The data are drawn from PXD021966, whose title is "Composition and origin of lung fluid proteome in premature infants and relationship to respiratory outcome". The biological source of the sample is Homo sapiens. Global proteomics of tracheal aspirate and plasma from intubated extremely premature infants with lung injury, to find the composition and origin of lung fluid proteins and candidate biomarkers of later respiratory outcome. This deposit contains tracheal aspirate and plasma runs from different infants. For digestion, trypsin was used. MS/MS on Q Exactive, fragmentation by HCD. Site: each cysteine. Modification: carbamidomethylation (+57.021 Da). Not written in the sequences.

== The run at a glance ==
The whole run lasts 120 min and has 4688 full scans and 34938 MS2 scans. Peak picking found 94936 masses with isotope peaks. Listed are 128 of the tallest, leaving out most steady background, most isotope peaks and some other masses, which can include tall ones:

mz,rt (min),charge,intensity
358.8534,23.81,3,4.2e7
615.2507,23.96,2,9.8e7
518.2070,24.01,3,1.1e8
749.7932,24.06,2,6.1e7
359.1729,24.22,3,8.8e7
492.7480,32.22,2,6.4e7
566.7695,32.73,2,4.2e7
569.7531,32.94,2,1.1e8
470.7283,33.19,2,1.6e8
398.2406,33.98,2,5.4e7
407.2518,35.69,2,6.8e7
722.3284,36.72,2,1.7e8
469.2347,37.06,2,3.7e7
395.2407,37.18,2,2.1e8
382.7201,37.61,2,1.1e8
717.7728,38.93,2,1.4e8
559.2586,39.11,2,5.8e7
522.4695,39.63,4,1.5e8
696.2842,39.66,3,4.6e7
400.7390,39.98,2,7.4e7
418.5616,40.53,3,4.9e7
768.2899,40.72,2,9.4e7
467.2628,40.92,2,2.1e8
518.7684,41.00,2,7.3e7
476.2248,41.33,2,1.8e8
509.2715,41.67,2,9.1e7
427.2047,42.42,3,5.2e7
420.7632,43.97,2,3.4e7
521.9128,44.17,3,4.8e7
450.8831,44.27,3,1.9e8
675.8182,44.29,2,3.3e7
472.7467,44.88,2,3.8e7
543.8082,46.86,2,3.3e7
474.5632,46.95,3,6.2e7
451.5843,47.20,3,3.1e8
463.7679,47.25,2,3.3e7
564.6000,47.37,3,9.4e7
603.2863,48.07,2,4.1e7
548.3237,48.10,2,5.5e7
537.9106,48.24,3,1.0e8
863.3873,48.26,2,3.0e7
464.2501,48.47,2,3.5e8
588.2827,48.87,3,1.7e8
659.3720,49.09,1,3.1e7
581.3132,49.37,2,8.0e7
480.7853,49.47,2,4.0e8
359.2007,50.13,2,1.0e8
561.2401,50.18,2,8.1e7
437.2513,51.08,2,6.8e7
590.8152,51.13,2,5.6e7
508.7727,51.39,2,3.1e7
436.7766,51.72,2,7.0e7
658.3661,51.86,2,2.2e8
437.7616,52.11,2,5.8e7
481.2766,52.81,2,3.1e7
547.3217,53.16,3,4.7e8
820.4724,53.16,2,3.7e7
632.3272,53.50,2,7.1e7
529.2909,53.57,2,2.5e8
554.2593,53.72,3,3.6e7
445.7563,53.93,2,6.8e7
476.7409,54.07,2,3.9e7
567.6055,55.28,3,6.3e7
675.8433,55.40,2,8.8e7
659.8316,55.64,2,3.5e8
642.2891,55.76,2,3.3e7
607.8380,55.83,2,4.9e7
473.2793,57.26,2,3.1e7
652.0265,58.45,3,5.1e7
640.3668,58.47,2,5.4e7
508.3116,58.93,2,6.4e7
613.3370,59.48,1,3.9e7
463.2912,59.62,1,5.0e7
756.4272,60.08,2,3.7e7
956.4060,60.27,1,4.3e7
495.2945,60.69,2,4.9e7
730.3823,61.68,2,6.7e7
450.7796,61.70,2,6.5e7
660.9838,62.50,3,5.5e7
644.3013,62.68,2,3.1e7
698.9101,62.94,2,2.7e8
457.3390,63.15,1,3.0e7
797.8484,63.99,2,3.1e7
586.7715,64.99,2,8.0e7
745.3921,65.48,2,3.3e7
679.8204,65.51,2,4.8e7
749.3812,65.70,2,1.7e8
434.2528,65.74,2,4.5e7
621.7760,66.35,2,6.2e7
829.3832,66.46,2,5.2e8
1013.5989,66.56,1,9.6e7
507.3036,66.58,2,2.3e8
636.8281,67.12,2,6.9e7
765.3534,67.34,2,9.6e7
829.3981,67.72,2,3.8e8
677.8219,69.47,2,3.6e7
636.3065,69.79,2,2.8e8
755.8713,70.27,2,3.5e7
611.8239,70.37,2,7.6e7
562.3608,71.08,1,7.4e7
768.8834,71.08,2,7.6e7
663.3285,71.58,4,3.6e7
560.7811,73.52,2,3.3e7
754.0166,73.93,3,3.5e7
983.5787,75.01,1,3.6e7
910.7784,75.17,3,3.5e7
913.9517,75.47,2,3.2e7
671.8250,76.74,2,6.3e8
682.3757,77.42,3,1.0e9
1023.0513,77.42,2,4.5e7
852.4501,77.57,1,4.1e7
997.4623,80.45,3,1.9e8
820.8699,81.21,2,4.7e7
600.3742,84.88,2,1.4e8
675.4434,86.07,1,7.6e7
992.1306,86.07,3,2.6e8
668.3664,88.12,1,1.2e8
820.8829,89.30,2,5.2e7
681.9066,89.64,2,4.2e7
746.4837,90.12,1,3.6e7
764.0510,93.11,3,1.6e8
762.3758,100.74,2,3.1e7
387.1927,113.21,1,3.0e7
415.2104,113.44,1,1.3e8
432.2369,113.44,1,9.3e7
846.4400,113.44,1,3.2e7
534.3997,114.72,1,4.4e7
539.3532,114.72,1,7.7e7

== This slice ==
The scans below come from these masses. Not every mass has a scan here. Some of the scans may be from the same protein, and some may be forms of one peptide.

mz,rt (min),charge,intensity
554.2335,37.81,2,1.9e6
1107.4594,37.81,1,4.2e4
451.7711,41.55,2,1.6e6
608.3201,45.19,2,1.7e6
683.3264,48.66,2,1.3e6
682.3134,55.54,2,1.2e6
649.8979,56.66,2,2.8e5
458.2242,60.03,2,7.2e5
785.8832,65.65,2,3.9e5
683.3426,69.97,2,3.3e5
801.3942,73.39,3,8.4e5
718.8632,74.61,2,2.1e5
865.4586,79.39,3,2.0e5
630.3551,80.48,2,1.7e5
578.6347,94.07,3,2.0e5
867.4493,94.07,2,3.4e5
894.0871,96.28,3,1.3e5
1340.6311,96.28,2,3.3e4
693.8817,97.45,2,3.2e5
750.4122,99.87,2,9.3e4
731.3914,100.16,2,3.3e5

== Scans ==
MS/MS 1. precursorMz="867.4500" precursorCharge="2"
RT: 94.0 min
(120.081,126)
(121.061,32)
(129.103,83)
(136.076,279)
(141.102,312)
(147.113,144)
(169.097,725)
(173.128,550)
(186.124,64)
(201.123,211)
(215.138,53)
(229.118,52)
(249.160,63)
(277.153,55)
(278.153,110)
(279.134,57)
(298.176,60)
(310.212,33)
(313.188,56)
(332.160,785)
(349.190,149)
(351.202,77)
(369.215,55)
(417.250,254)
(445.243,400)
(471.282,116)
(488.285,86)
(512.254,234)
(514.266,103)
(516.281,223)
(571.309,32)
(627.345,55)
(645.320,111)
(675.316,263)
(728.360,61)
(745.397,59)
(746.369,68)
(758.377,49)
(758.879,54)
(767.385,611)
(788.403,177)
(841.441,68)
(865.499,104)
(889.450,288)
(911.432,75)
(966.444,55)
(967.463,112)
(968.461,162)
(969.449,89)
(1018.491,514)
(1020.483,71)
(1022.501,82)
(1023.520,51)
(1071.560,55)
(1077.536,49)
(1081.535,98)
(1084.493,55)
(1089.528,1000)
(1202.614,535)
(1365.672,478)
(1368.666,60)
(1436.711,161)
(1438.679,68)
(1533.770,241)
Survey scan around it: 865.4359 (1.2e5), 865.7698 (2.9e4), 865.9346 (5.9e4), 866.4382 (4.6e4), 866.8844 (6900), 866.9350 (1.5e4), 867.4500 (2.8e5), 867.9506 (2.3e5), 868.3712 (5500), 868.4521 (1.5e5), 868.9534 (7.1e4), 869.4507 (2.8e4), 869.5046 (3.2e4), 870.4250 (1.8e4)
Hits:
  SIPAYLAETLYYAMK - 99%
From: Annexin A5 (ANXA5, P08758)
Matched peaks:
| m/z | ion |
|---|---|
| 129.103 | y1-18 |
| 136.076 | imm(Y) |
| 141.102 | internal PA-28 |
| 147.113 | y1 |
| 169.097 | internal PA |
| 173.128 | a2 |
| 201.123 | b2 |
| 215.138 | internal TL |
| 249.160 | internal YL-28 |
| 277.153 | internal YL |
| 278.153 | y2 |
| 298.176 | b3 |
| 332.160 | y3-17 |
| 349.190 | y3 |
| 351.202 | b4-18 |
| 369.215 | b4 |
| 445.243 | internal IPAY |
| 512.254 | y4 |
| 514.266 | b5-18 |
| 516.281 | internal PAYLA |
| 627.345 | b6-18 |
| 645.320 | internal PAYLAE |
| 675.316 | y5 |
| 758.377 | y13-18^2 |
| 758.879 | y13-17^2 |
| 767.385 | y13^2 |
| 788.403 | y6 |
| 889.450 | y7 |
| 1018.491 | y8 |
| 1089.528 | y9 |
| 1202.614 | y10 |
| 1365.672 | y11 |
| 1436.711 | y12 |
| 1533.770 | y13 |

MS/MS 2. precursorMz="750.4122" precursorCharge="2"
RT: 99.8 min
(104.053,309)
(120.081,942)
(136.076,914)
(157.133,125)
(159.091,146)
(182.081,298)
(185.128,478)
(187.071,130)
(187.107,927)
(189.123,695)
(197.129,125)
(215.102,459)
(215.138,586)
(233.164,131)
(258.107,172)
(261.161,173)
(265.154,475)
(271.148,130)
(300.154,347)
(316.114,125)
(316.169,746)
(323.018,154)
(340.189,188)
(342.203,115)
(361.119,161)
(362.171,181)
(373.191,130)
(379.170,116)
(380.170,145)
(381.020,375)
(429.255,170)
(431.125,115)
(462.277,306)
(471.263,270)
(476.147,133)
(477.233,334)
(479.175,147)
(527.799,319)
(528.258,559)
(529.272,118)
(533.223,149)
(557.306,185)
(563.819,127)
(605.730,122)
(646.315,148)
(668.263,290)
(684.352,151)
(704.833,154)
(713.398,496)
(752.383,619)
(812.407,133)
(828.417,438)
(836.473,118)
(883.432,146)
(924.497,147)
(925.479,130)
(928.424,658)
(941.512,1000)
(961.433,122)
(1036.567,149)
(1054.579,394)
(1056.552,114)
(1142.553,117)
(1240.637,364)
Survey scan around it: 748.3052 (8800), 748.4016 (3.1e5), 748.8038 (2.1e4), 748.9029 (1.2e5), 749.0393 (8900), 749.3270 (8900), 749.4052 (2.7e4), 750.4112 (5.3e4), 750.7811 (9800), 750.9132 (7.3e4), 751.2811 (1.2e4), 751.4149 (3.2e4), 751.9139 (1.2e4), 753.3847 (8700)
Hits:
  ALMLQGVDLLADAVA - 99%
From: 60 kDa heat shock protein, mitochondrial (HSPD1, P10809)
Matched peaks:
| m/z | ion |
|---|---|
| 104.053 | imm(M) |
| 157.133 | a2 |
| 185.128 | b2 |
| 189.123 | y2 |
| 258.107 | internal ADA |
| 300.154 | internal LAD |
| 316.169 | b3 |
| 342.203 | internal DLL |
| 373.191 | internal MLQ |
| 429.255 | b4 |
| 557.306 | b5 |
| 713.398 | b7 |
| 828.417 | b8 |
| 924.497 | b9-17 |
| 941.512 | b9 |
| 1036.567 | b10-18 |
| 1054.579 | b10 |
| 1240.637 | b12 |

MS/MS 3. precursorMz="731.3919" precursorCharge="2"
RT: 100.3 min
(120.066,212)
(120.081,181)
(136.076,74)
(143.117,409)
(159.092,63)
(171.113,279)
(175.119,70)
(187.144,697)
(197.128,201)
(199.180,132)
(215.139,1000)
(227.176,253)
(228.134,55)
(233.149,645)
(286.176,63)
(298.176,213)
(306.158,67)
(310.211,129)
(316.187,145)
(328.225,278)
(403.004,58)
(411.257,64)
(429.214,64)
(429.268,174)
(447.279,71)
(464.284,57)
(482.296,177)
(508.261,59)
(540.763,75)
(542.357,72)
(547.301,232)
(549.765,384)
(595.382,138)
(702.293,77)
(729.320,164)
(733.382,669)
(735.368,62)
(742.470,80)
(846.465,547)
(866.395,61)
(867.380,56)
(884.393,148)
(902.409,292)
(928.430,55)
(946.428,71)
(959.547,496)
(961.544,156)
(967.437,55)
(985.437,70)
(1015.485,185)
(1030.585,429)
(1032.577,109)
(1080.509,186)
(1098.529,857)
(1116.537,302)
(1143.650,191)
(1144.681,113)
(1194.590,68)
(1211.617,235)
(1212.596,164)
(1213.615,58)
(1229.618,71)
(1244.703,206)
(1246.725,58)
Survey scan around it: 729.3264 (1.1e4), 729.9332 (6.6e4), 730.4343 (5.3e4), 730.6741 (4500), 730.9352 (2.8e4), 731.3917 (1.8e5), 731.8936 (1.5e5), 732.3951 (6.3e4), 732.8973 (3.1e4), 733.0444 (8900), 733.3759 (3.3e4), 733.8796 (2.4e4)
Hits:
  GLGTDEESILTLLT - 99%
From: Annexin A5 (ANXA5, P08758)
Matched peaks:
| m/z | ion |
|---|---|
| 120.066 | y1 |
| 143.117 | a2 |
| 171.113 | b2 |
| 199.180 | internal IL-28 |
| 215.139 | y2-18 |
| 227.176 | internal IL |
| 228.134 | b3 |
| 233.149 | y2 |
| 328.225 | y3-18 |
| 429.268 | y4-18 |
| 447.279 | y4 |
| 542.357 | y5-18 |
| 702.293 | b7 |
| 742.470 | y7-18 |
| 884.393 | b9-18 |
| 902.409 | b9 |
| 1015.485 | b10 |
| 1098.529 | b11-18 |
| 1116.537 | b11 |
| 1211.617 | b12-18 |
| 1229.618 | b12 |

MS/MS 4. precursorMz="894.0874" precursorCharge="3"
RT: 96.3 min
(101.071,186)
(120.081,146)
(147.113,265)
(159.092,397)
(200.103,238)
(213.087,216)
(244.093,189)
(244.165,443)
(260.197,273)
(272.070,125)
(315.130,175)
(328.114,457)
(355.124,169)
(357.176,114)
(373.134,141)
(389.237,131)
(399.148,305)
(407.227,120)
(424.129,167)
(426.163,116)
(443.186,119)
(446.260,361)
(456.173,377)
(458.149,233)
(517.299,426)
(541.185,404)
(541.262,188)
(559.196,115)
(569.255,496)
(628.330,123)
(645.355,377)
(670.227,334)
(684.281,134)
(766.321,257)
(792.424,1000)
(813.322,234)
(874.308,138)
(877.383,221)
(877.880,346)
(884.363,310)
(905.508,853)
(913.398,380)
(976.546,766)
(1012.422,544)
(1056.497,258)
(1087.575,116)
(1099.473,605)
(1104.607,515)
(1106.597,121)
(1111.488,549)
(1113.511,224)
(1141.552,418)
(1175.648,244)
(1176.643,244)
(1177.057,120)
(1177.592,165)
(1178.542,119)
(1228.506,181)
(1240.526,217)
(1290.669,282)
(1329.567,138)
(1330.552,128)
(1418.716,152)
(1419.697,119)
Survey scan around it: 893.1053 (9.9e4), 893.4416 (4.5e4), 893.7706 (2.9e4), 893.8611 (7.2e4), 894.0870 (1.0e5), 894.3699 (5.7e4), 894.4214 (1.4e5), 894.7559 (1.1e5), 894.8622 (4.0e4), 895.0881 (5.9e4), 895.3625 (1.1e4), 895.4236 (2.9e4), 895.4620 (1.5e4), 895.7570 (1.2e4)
Hits:
  DPDAGIDEAQVEQDAQALFQAGELK plus a sodium ion in place of a proton (+21.982 Da), site not determined - 90%
From: Annexin A5 (ANXA5, P08758)
Matched peaks:
| m/z | ion |
|---|---|
| 101.071 | imm(Q) |
| 120.081 | imm(F) |
| 147.113 | y1 |
| 200.103 | internal AQ |
| 213.087 | b2 |
| 244.093 | internal QD |
| 260.197 | y2 |
| 315.130 | internal QDA |
| 328.114 | b3 |
| 357.176 | internal DAGI |
| 389.237 | y3 |
| 399.148 | b4 |
| 443.186 | internal QDAQ |
| 446.260 | y4 |
| 456.173 | b5 |
| 517.299 | y5 |
| 541.262 | a6 |
| 569.255 | b6 |
| 628.330 | y6-17 |
| 645.355 | y6 |
| 684.281 | b7 |
| 792.424 | y7 |
| 813.322 | b8 |
| 884.363 | b9 |
| 905.508 | y8 |
| 976.546 | y9 |
| 1012.422 | b10 |
| 1056.497 | y19^2 |
| 1087.575 | y10-17 |
| 1104.607 | y10 |
| 1111.488 | b11 |
| 1141.552 | y21^2 |
| 1175.648 | y11 |
| 1176.643 | y11 iso1 |
| 1177.057 | y22^2 |
| 1290.669 | y12 |
| 1418.716 | y13 |

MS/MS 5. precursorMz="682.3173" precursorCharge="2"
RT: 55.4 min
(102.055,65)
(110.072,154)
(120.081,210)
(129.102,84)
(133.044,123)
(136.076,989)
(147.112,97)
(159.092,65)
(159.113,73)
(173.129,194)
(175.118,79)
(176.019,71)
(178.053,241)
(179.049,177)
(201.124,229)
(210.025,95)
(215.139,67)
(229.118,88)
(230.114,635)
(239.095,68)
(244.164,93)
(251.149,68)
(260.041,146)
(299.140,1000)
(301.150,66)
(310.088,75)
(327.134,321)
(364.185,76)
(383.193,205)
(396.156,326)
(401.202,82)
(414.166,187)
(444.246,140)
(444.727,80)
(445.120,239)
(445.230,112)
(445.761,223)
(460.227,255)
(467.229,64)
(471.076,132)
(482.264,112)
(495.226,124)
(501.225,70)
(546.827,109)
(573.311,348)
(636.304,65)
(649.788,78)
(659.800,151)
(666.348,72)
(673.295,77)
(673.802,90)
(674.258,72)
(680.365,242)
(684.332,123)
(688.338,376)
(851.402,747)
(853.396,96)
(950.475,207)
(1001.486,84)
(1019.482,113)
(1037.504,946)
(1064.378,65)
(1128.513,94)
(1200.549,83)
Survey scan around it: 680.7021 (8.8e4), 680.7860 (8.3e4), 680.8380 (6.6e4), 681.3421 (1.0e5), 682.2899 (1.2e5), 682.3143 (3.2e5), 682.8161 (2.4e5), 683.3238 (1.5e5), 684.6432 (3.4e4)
Hits:
  YYSVYDLGNNR - 99%
From: Gastricsin (PGC, P20142)
Matched peaks:
| m/z | ion |
|---|---|
| 136.076 | imm(Y) |
| 175.118 | y1 |
| 201.124 | internal DL-28 |
| 229.118 | internal DL |
| 299.140 | a2 |
| 327.134 | b2 |
| 396.156 | b3-18 |
| 414.166 | b3 |
| 460.227 | y4 |
| 467.229 | y8-17^2 |
| 495.226 | b4-18 |
| 573.311 | y5 |
| 673.802 | prec-17^2 |
| 688.338 | y6 |
| 851.402 | y7 |
| 950.475 | y8 |
| 1037.504 | y9 |

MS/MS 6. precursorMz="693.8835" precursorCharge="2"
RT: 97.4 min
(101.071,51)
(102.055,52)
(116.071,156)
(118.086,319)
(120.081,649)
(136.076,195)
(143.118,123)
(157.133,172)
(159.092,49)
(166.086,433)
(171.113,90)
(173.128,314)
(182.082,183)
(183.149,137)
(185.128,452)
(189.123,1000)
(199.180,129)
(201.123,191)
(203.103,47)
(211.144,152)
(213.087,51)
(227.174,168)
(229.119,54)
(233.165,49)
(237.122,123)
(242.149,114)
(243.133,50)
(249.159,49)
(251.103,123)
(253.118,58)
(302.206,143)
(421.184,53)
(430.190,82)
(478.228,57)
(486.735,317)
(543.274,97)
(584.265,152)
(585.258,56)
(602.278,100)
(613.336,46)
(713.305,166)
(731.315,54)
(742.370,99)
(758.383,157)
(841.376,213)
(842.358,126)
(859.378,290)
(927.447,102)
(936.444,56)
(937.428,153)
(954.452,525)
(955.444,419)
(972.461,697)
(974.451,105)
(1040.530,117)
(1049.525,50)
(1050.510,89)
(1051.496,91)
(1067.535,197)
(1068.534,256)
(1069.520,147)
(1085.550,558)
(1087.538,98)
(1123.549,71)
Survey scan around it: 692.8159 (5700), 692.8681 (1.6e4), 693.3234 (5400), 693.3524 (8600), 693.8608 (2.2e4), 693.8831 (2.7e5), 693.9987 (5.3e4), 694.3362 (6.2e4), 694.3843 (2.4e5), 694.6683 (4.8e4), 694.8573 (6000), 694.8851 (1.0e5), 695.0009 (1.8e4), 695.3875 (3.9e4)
Hits:
  ETSGNLEQLLLAV - 90%
From: Annexin A5 (ANXA5, P08758)
Matched peaks:
| m/z | ion |
|---|---|
| 101.071 | imm(Q) |
| 102.055 | a1 |
| 118.086 | y1 |
| 157.133 | internal LA-28 |
| 171.113 | y2-18 |
| 185.128 | internal LA |
| 189.123 | y2 |
| 199.180 | internal LL-28 |
| 203.103 | a2 |
| 213.087 | b2-18 |
| 227.174 | internal LL |
| 242.149 | internal QL |
| 243.133 | internal LE |
| 302.206 | y3 |
| 584.265 | b6-18 |
| 585.258 | b6-17 |
| 602.278 | b6 |
| 713.305 | b7-18 |
| 731.315 | b7 |
| 841.376 | b8-18 |
| 842.358 | b8-17 |
| 859.378 | b8 |
| 954.452 | b9-18 |
| 955.444 | b9-17 |
| 972.461 | b9 |
| 1067.535 | b10-18 |
| 1068.534 | b10-18 iso1 |
| 1085.550 | b10 |

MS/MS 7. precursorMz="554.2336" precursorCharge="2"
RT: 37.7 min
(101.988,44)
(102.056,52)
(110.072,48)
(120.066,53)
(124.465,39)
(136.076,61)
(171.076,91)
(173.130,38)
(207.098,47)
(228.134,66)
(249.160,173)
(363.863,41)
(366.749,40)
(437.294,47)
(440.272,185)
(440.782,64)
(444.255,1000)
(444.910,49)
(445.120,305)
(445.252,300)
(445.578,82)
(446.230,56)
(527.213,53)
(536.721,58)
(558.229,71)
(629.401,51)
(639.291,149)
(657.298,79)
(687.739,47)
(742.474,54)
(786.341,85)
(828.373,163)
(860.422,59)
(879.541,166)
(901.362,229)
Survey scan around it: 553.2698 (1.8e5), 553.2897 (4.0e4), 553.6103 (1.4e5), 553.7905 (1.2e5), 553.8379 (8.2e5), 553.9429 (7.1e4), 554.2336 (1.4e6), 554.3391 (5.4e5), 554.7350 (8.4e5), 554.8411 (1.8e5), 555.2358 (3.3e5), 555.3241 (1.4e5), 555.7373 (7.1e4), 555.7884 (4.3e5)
Hits:
  HFDASVEDST - 99%
From: Ribonuclease pancreatic (RNASE1, P07998)
Matched peaks:
| m/z | ion |
|---|---|
| 102.056 | y1-18 |
| 110.072 | imm(H) |
| 120.066 | y1 |
| 207.098 | y2 |
| 558.229 | b5 |
| 639.291 | b6-18 |
| 657.298 | b6 |
| 786.341 | b7 |
| 901.362 | b8 |

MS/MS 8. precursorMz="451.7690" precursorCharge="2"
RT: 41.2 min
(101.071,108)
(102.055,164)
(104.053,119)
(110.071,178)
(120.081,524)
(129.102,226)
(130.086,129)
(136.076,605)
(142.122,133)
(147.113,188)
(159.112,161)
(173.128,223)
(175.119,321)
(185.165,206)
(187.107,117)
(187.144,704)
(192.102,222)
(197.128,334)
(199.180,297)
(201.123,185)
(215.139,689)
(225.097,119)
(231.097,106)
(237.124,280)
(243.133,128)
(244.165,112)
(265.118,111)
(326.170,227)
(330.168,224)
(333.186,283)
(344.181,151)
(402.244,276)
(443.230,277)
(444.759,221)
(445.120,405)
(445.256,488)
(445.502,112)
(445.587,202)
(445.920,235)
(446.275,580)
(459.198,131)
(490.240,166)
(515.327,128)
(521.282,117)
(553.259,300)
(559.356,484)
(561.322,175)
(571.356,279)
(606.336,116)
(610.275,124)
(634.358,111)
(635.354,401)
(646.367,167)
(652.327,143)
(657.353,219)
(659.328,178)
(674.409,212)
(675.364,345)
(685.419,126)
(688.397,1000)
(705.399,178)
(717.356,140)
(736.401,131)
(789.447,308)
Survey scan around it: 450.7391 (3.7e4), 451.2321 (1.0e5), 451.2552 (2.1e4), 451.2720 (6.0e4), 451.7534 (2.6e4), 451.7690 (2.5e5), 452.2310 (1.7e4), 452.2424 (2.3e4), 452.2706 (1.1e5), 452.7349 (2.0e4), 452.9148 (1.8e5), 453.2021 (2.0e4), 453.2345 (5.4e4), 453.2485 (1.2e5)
Hits:
  LTEIIASR - 99%
From: Annexin A5 (ANXA5, P08758)
Matched peaks:
| m/z | ion |
|---|---|
| 102.055 | imm(E) |
| 175.119 | y1 |
| 187.144 | a2 |
| 197.128 | b2-18 |
| 215.139 | b2 |
| 326.170 | b3-18 |
| 333.186 | y3 |
| 344.181 | b3 |
| 446.275 | y4 |
| 559.356 | y5 |
| 688.397 | y6 |
| 789.447 | y7 |

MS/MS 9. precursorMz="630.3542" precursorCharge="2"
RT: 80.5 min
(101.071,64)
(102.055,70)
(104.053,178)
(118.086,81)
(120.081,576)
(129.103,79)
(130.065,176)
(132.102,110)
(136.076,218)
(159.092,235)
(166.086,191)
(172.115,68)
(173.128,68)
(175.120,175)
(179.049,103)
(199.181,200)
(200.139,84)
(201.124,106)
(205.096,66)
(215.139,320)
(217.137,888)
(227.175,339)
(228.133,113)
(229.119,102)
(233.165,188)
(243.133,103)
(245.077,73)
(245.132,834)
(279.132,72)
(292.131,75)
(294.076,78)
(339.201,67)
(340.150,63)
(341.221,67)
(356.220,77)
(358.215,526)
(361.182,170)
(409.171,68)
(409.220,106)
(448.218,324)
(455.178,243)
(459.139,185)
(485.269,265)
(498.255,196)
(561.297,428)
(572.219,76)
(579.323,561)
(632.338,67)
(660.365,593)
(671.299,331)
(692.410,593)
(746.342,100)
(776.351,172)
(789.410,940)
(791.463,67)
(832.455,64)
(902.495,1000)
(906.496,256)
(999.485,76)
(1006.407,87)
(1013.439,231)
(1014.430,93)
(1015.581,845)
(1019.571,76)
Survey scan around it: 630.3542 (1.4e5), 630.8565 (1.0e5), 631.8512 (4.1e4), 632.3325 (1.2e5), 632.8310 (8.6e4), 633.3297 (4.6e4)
Hits:
  MLLLEVISGER - 99%
From: Alpha-actinin-4 (ACTN4, O43707) (or a close relative)
Matched peaks:
| m/z | ion |
|---|---|
| 102.055 | imm(E) |
| 104.053 | imm(M) |
| 173.128 | internal IS-28 |
| 175.120 | y1 |
| 199.181 | internal LL-28 |
| 201.124 | internal IS |
| 215.139 | internal LE-28 |
| 217.137 | a2 |
| 227.175 | internal LL |
| 229.119 | internal EV |
| 243.133 | internal LE |
| 245.132 | b2 |
| 356.220 | internal LLE |
| 358.215 | b3 |
| 361.182 | y3 |
| 448.218 | y4 |
| 561.297 | y5 |
| 660.365 | y6 |
| 789.410 | y7 |
| 902.495 | y8 |
| 1015.581 | y9 |

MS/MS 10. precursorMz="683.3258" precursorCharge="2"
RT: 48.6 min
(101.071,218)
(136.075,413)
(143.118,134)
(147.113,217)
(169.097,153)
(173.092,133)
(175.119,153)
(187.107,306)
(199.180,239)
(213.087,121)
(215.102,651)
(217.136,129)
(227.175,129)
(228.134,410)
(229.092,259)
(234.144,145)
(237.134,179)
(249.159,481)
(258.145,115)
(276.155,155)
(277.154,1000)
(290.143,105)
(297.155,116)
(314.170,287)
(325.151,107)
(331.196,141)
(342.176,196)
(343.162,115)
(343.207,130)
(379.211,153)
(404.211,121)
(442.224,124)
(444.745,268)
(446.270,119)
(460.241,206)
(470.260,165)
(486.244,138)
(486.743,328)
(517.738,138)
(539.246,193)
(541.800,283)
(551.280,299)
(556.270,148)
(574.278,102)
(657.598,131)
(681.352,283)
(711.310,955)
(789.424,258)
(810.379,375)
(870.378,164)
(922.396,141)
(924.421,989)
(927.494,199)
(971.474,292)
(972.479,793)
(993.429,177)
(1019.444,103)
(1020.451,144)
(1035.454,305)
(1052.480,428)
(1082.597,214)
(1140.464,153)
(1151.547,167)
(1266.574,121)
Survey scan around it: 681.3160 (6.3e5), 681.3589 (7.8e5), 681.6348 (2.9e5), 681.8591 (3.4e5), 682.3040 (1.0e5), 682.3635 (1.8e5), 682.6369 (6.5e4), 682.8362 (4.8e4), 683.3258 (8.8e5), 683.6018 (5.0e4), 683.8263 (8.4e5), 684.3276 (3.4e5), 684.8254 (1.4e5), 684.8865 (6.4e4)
Hits:
  VDVQNVCFQEK - 99%
From: Ribonuclease pancreatic (RNASE1, P07998)
Matched peaks:
| m/z | ion |
|---|---|
| 101.071 | imm(Q) |
| 147.113 | y1 |
| 187.107 | a2 |
| 215.102 | b2 |
| 258.145 | y2-18 |
| 276.155 | y2 |
| 314.170 | b3 |
| 342.176 | internal VQN |
| 343.162 | internal DVQ |
| 404.211 | y3 |
| 442.224 | b4 |
| 517.738 | y8-18^2 |
| 539.246 | b5-17 |
| 551.280 | y4 |
| 556.270 | b5 |
| 711.310 | y5 |
| 810.379 | y6 |
| 924.421 | y7 |
| 1035.454 | y8-17 |
| 1052.480 | y8 |
| 1151.547 | y9 |
| 1266.574 | y10 |

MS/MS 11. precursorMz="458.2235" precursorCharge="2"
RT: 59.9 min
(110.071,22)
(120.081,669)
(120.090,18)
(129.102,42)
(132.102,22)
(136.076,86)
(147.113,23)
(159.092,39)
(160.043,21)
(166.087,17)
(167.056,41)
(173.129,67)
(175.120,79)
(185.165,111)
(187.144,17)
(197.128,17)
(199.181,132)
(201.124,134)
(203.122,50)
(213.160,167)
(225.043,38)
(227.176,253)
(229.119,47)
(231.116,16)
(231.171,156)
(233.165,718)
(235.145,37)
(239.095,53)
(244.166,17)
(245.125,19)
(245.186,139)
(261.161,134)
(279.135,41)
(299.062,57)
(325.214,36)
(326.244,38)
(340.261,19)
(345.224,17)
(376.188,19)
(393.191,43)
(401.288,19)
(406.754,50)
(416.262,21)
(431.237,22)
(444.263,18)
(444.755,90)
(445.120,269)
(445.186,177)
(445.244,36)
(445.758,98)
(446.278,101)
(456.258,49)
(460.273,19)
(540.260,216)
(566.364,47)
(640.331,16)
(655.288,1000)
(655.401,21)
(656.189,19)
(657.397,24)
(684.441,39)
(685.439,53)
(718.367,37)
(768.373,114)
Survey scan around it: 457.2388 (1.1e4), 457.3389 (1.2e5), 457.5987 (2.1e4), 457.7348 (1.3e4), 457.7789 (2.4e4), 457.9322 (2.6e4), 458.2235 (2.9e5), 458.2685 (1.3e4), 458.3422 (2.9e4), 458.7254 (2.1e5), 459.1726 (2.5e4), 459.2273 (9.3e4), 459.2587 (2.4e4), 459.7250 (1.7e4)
Hits:
  FIDFMSR - 95%
From: Alpha-actinin-4 (ACTN4, O43707) (or a close relative)
Matched peaks:
| m/z | ion |
|---|---|
| 120.081 | imm(F) |
| 175.120 | y1 |
| 201.124 | internal ID-28 |
| 229.119 | internal ID |
| 233.165 | a2 |
| 245.125 | y2-17 |
| 261.161 | b2 |
| 376.188 | b3 |
| 393.191 | y3 |
| 540.260 | y4 |
| 655.288 | y5 |
| 768.373 | y6 |

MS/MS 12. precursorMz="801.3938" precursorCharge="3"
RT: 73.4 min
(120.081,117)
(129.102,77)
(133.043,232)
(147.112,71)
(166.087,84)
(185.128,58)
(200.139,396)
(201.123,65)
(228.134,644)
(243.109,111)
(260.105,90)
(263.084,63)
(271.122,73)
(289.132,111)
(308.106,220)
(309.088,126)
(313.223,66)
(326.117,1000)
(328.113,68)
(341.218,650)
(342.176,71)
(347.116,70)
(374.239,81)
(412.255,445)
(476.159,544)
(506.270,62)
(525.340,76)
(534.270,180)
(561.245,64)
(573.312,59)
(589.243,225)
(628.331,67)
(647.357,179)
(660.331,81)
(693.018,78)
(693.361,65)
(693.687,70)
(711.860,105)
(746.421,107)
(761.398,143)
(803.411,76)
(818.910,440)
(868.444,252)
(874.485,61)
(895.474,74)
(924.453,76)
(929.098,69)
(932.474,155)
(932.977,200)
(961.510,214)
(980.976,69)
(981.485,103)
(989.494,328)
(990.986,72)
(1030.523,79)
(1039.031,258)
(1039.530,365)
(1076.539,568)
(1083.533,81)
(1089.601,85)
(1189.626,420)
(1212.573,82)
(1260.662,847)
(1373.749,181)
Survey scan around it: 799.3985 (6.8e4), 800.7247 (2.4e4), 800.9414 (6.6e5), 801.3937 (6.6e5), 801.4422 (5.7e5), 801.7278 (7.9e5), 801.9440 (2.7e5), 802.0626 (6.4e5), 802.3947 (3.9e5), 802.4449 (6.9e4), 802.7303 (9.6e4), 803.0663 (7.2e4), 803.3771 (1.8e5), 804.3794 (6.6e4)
Hits:
  CKPVNTFVHEPLVDVQNVCF - 99%
From: Ribonuclease pancreatic (RNASE1, P07998)
Matched peaks:
| m/z | ion |
|---|---|
| 120.081 | imm(F) |
| 133.043 | a1 |
| 166.087 | y1 |
| 271.122 | b2-18 |
| 289.132 | b2 |
| 308.106 | y2-18 |
| 326.117 | y2 |
| 342.176 | internal VQN |
| 711.860 | b12^2 |
| 761.398 | b13^2 |
| 818.910 | b14^2 |
| 868.444 | b15^2 |
| 932.474 | b16^2 |
| 932.977 | b16^2 iso1 |
| 980.976 | b17-17^2 |
| 981.485 | b17-17^2 iso1 |
| 989.494 | b17^2 |
| 1030.523 | b18-17^2 |
| 1039.031 | b18^2 |
| 1039.530 | b18^2 iso1 |
| 1083.533 | b9 |
| 1212.573 | b10 |

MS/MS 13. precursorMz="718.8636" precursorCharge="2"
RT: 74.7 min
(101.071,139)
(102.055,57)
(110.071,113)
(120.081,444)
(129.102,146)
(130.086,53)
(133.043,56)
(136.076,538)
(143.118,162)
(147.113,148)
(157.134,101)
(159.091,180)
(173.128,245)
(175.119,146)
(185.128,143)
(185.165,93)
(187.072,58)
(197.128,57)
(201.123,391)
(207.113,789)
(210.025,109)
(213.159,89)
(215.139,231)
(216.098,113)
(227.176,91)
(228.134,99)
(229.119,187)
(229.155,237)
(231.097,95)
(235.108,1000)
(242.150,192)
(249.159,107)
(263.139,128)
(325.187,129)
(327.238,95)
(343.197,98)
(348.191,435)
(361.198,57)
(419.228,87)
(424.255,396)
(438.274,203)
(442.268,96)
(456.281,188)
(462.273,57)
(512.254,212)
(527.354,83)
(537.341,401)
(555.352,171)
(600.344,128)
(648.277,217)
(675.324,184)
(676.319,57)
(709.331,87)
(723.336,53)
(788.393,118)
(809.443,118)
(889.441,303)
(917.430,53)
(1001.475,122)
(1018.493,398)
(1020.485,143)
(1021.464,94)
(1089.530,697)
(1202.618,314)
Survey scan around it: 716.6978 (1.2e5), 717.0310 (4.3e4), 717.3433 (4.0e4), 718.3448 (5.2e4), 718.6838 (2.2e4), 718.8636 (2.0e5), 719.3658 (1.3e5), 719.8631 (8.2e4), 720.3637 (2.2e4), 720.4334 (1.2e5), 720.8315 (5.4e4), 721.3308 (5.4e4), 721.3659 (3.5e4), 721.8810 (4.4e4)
Against scan 1, this peptide measures about 297.17 Da lighter. Shared peaks include scan 1's y1, y4, y5, y6, y7, y8, y9 and y10.
Hits:
  AYLAETLYYAMK - 99%
From: Annexin A5 (ANXA5, P08758)
Matched peaks:
| m/z | ion |
|---|---|
| 102.055 | imm(E) |
| 129.102 | y1-18 |
| 130.086 | y1-17 |
| 136.076 | imm(Y) |
| 147.113 | y1 |
| 157.134 | internal LA-28 |
| 185.128 | internal LA |
| 197.128 | internal TL-18 |
| 207.113 | a2 |
| 215.139 | internal TL |
| 231.097 | internal ET |
| 235.108 | b2 |
| 348.191 | b3 |
| 419.228 | b4 |
| 512.254 | y4 |
| 675.324 | y5 |
| 788.393 | y6 |
| 889.441 | y7 |
| 1001.475 | y8-17 |
| 1018.493 | y8 |
| 1089.530 | y9 |
| 1202.618 | y10 |

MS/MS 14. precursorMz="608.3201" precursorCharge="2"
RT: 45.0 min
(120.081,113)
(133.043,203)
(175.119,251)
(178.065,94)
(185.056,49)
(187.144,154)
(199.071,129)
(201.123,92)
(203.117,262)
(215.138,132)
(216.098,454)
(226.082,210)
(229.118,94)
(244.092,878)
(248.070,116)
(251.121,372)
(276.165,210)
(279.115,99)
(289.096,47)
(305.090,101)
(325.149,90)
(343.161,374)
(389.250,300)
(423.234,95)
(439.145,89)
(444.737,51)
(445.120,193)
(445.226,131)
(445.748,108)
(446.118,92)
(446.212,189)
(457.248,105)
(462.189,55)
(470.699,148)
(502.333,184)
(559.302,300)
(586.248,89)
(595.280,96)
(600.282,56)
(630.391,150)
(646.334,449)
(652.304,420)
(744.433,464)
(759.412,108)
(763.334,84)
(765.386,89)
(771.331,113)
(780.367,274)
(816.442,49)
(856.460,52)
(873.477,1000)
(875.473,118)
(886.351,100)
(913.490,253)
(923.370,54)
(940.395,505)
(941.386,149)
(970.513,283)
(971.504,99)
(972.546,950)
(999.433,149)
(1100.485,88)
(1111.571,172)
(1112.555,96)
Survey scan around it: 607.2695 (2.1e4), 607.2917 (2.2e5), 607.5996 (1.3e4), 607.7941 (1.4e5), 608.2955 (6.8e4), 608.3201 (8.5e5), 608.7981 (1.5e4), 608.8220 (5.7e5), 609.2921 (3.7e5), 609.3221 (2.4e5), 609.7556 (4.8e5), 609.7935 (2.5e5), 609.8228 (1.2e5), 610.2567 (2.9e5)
Hits:
  NEVENQILTR - 99%
From: Alpha-actinin-4 (ACTN4, O43707) (or a close relative)
Matched peaks:
| m/z | ion |
|---|---|
| 175.119 | y1 |
| 187.144 | internal LT-28 |
| 201.123 | internal EV-28 |
| 215.138 | internal LT |
| 216.098 | a2 |
| 226.082 | b2-18 |
| 229.118 | internal EV |
| 244.092 | b2 |
| 276.165 | y2 |
| 325.149 | b3-18 |
| 343.161 | b3 |
| 389.250 | y3 |
| 502.333 | y4 |
| 586.248 | b5 |
| 630.391 | y5 |
| 744.433 | y6 |
| 856.460 | y7-17 |
| 873.477 | y7 |
| 972.546 | y8 |

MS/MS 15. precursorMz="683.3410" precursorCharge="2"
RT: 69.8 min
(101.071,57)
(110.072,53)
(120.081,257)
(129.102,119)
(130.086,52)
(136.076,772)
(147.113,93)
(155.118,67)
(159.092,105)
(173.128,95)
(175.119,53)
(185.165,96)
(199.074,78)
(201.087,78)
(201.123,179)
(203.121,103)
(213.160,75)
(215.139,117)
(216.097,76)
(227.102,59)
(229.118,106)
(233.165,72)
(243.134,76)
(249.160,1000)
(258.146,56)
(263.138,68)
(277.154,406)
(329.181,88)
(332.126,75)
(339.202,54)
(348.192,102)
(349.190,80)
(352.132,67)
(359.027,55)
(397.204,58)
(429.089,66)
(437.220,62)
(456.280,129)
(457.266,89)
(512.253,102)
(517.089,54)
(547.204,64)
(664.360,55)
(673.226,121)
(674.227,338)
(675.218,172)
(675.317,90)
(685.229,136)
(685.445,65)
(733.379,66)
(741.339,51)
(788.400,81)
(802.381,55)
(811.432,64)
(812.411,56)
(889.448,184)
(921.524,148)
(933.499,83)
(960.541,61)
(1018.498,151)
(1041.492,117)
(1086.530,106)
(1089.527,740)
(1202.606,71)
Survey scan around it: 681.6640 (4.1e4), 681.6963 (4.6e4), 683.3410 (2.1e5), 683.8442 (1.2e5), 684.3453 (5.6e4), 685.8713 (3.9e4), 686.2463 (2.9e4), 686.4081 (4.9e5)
Relative to scan 13, this peptide measures about 71.05 Da lighter. The peaks in common include scan 13's y1, y4, y5, y6, y7, y8, y9 and y10. Shifted by that mass: scan 13's b4 to 348.192 (b3 here).
Hits:
  YLAETLYYAMK - 99%
From: Annexin A5 (ANXA5, P08758)
Matched peaks:
| m/z | ion |
|---|---|
| 129.102 | y1-18 |
| 130.086 | y1-17 |
| 136.076 | imm(Y) |
| 147.113 | y1 |
| 201.087 | internal AE |
| 215.139 | internal TL |
| 249.160 | a2 |
| 277.154 | b2 |
| 348.192 | b3 |
| 349.190 | y3 |
| 512.253 | y4 |
| 675.317 | y5 |
| 788.400 | y6 |
| 889.448 | y7 |
| 1018.498 | y8 |
| 1089.527 | y9 |
| 1202.606 | y10 |

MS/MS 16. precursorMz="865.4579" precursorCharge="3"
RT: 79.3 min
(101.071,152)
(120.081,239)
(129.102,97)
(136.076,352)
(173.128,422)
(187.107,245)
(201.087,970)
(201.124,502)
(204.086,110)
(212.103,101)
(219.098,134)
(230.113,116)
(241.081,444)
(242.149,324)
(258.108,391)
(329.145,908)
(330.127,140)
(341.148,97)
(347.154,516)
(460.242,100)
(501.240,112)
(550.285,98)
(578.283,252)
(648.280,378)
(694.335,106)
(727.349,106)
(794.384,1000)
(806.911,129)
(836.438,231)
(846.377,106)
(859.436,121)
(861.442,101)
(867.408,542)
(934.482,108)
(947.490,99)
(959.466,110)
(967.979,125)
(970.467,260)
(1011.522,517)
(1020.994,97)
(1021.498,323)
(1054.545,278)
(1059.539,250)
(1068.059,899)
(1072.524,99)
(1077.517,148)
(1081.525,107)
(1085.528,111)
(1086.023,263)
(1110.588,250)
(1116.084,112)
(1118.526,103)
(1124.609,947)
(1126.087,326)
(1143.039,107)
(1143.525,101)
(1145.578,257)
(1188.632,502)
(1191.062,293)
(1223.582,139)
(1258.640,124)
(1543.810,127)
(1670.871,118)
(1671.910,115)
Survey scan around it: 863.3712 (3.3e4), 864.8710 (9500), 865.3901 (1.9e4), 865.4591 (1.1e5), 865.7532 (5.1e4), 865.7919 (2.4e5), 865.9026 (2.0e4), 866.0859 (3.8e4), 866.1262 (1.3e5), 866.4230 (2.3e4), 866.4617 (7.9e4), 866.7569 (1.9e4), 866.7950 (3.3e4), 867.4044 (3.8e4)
Hits:
  SIVDYKPNLDLLEQQHQLIQEA - 90%
From: Alpha-actinin-4 (ACTN4, O43707)
Matched peaks:
| m/z | ion |
|---|---|
| 101.071 | imm(Q) |
| 136.076 | imm(Y) |
| 173.128 | a2 |
| 201.087 | y2-18 |
| 201.124 | b2 |
| 212.103 | internal PN |
| 219.098 | y2 |
| 230.113 | internal EQ-28 |
| 242.149 | internal QL |
| 258.108 | internal EQ |
| 329.145 | y3-18 |
| 330.127 | y3-17 |
| 347.154 | y3 |
| 460.242 | y4 |
| 550.285 | a5 |
| 578.283 | b5 |
| 836.438 | y21^3 |
| 947.490 | b16^2 |
| 1011.522 | b17^2 |
| 1059.539 | b18-17^2 |
| 1068.059 | b18^2 |
| 1077.517 | y9-17 |
| 1116.084 | b19-17^2 |
| 1124.609 | b19^2 |
| 1145.578 | b10 |
| 1188.632 | b20^2 |

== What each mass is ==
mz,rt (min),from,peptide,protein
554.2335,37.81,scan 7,HFDASVEDST,RNASE1
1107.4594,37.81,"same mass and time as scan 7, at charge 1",HFDASVEDST,RNASE1
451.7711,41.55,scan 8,LTEIIASR,ANXA5
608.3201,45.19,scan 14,NEVENQILTR,ACTN4 (or a close relative)
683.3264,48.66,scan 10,VDVQNVCFQEK,RNASE1
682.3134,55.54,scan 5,YYSVYDLGNNR,PGC
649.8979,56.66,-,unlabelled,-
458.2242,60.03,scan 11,FIDFMSR,ACTN4 (or a close relative)
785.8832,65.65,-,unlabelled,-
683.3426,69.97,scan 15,YLAETLYYAMK,ANXA5
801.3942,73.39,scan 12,CKPVNTFVHEPLVDVQNVCF,RNASE1
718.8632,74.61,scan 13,AYLAETLYYAMK,ANXA5
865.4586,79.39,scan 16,SIVDYKPNLDLLEQQHQLIQEA,ACTN4
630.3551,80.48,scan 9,MLLLEVISGER,ACTN4 (or a close relative)
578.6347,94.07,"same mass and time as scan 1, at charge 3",SIPAYLAETLYYAMK,ANXA5
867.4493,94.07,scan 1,SIPAYLAETLYYAMK,ANXA5
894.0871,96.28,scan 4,DPDAGIDEAQVEQDAQALFQAGELK with a sodium ion in place of a proton (+21.982 Da); the site is not settled,ANXA5
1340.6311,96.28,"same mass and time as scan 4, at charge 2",DPDAGIDEAQVEQDAQALFQAGELK + a sodium ion in place of a proton (+21.982 Da) (site open),ANXA5
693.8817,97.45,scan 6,ETSGNLEQLLLAV,ANXA5
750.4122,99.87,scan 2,ALMLQGVDLLADAVA,HSPD1
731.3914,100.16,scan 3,GLGTDEESILTLLT,ANXA5

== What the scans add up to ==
- Scans 1, 3, 4, 6, 8, 13 and 15: 7 peptides of Annexin A5 (ANXA5, P08758). These scans cover residues 30-43, 110-117, 162-186, 228-240 and 246-260 of its 320 residues.
- Scans 7, 10 and 12: 3 peptides of Ribonuclease pancreatic (RNASE1, P07998). These scans cover residues 68-90 and 147-156 of its 156 residues.
- Scans 9, 11, 14 and 16: 4 peptides of Alpha-actinin-4 (ACTN4, O43707). These scans cover residues 85-95, 696-717, 748-757 and 831-837 of its 911 residues. 3 of the peptides could also come from a close relative.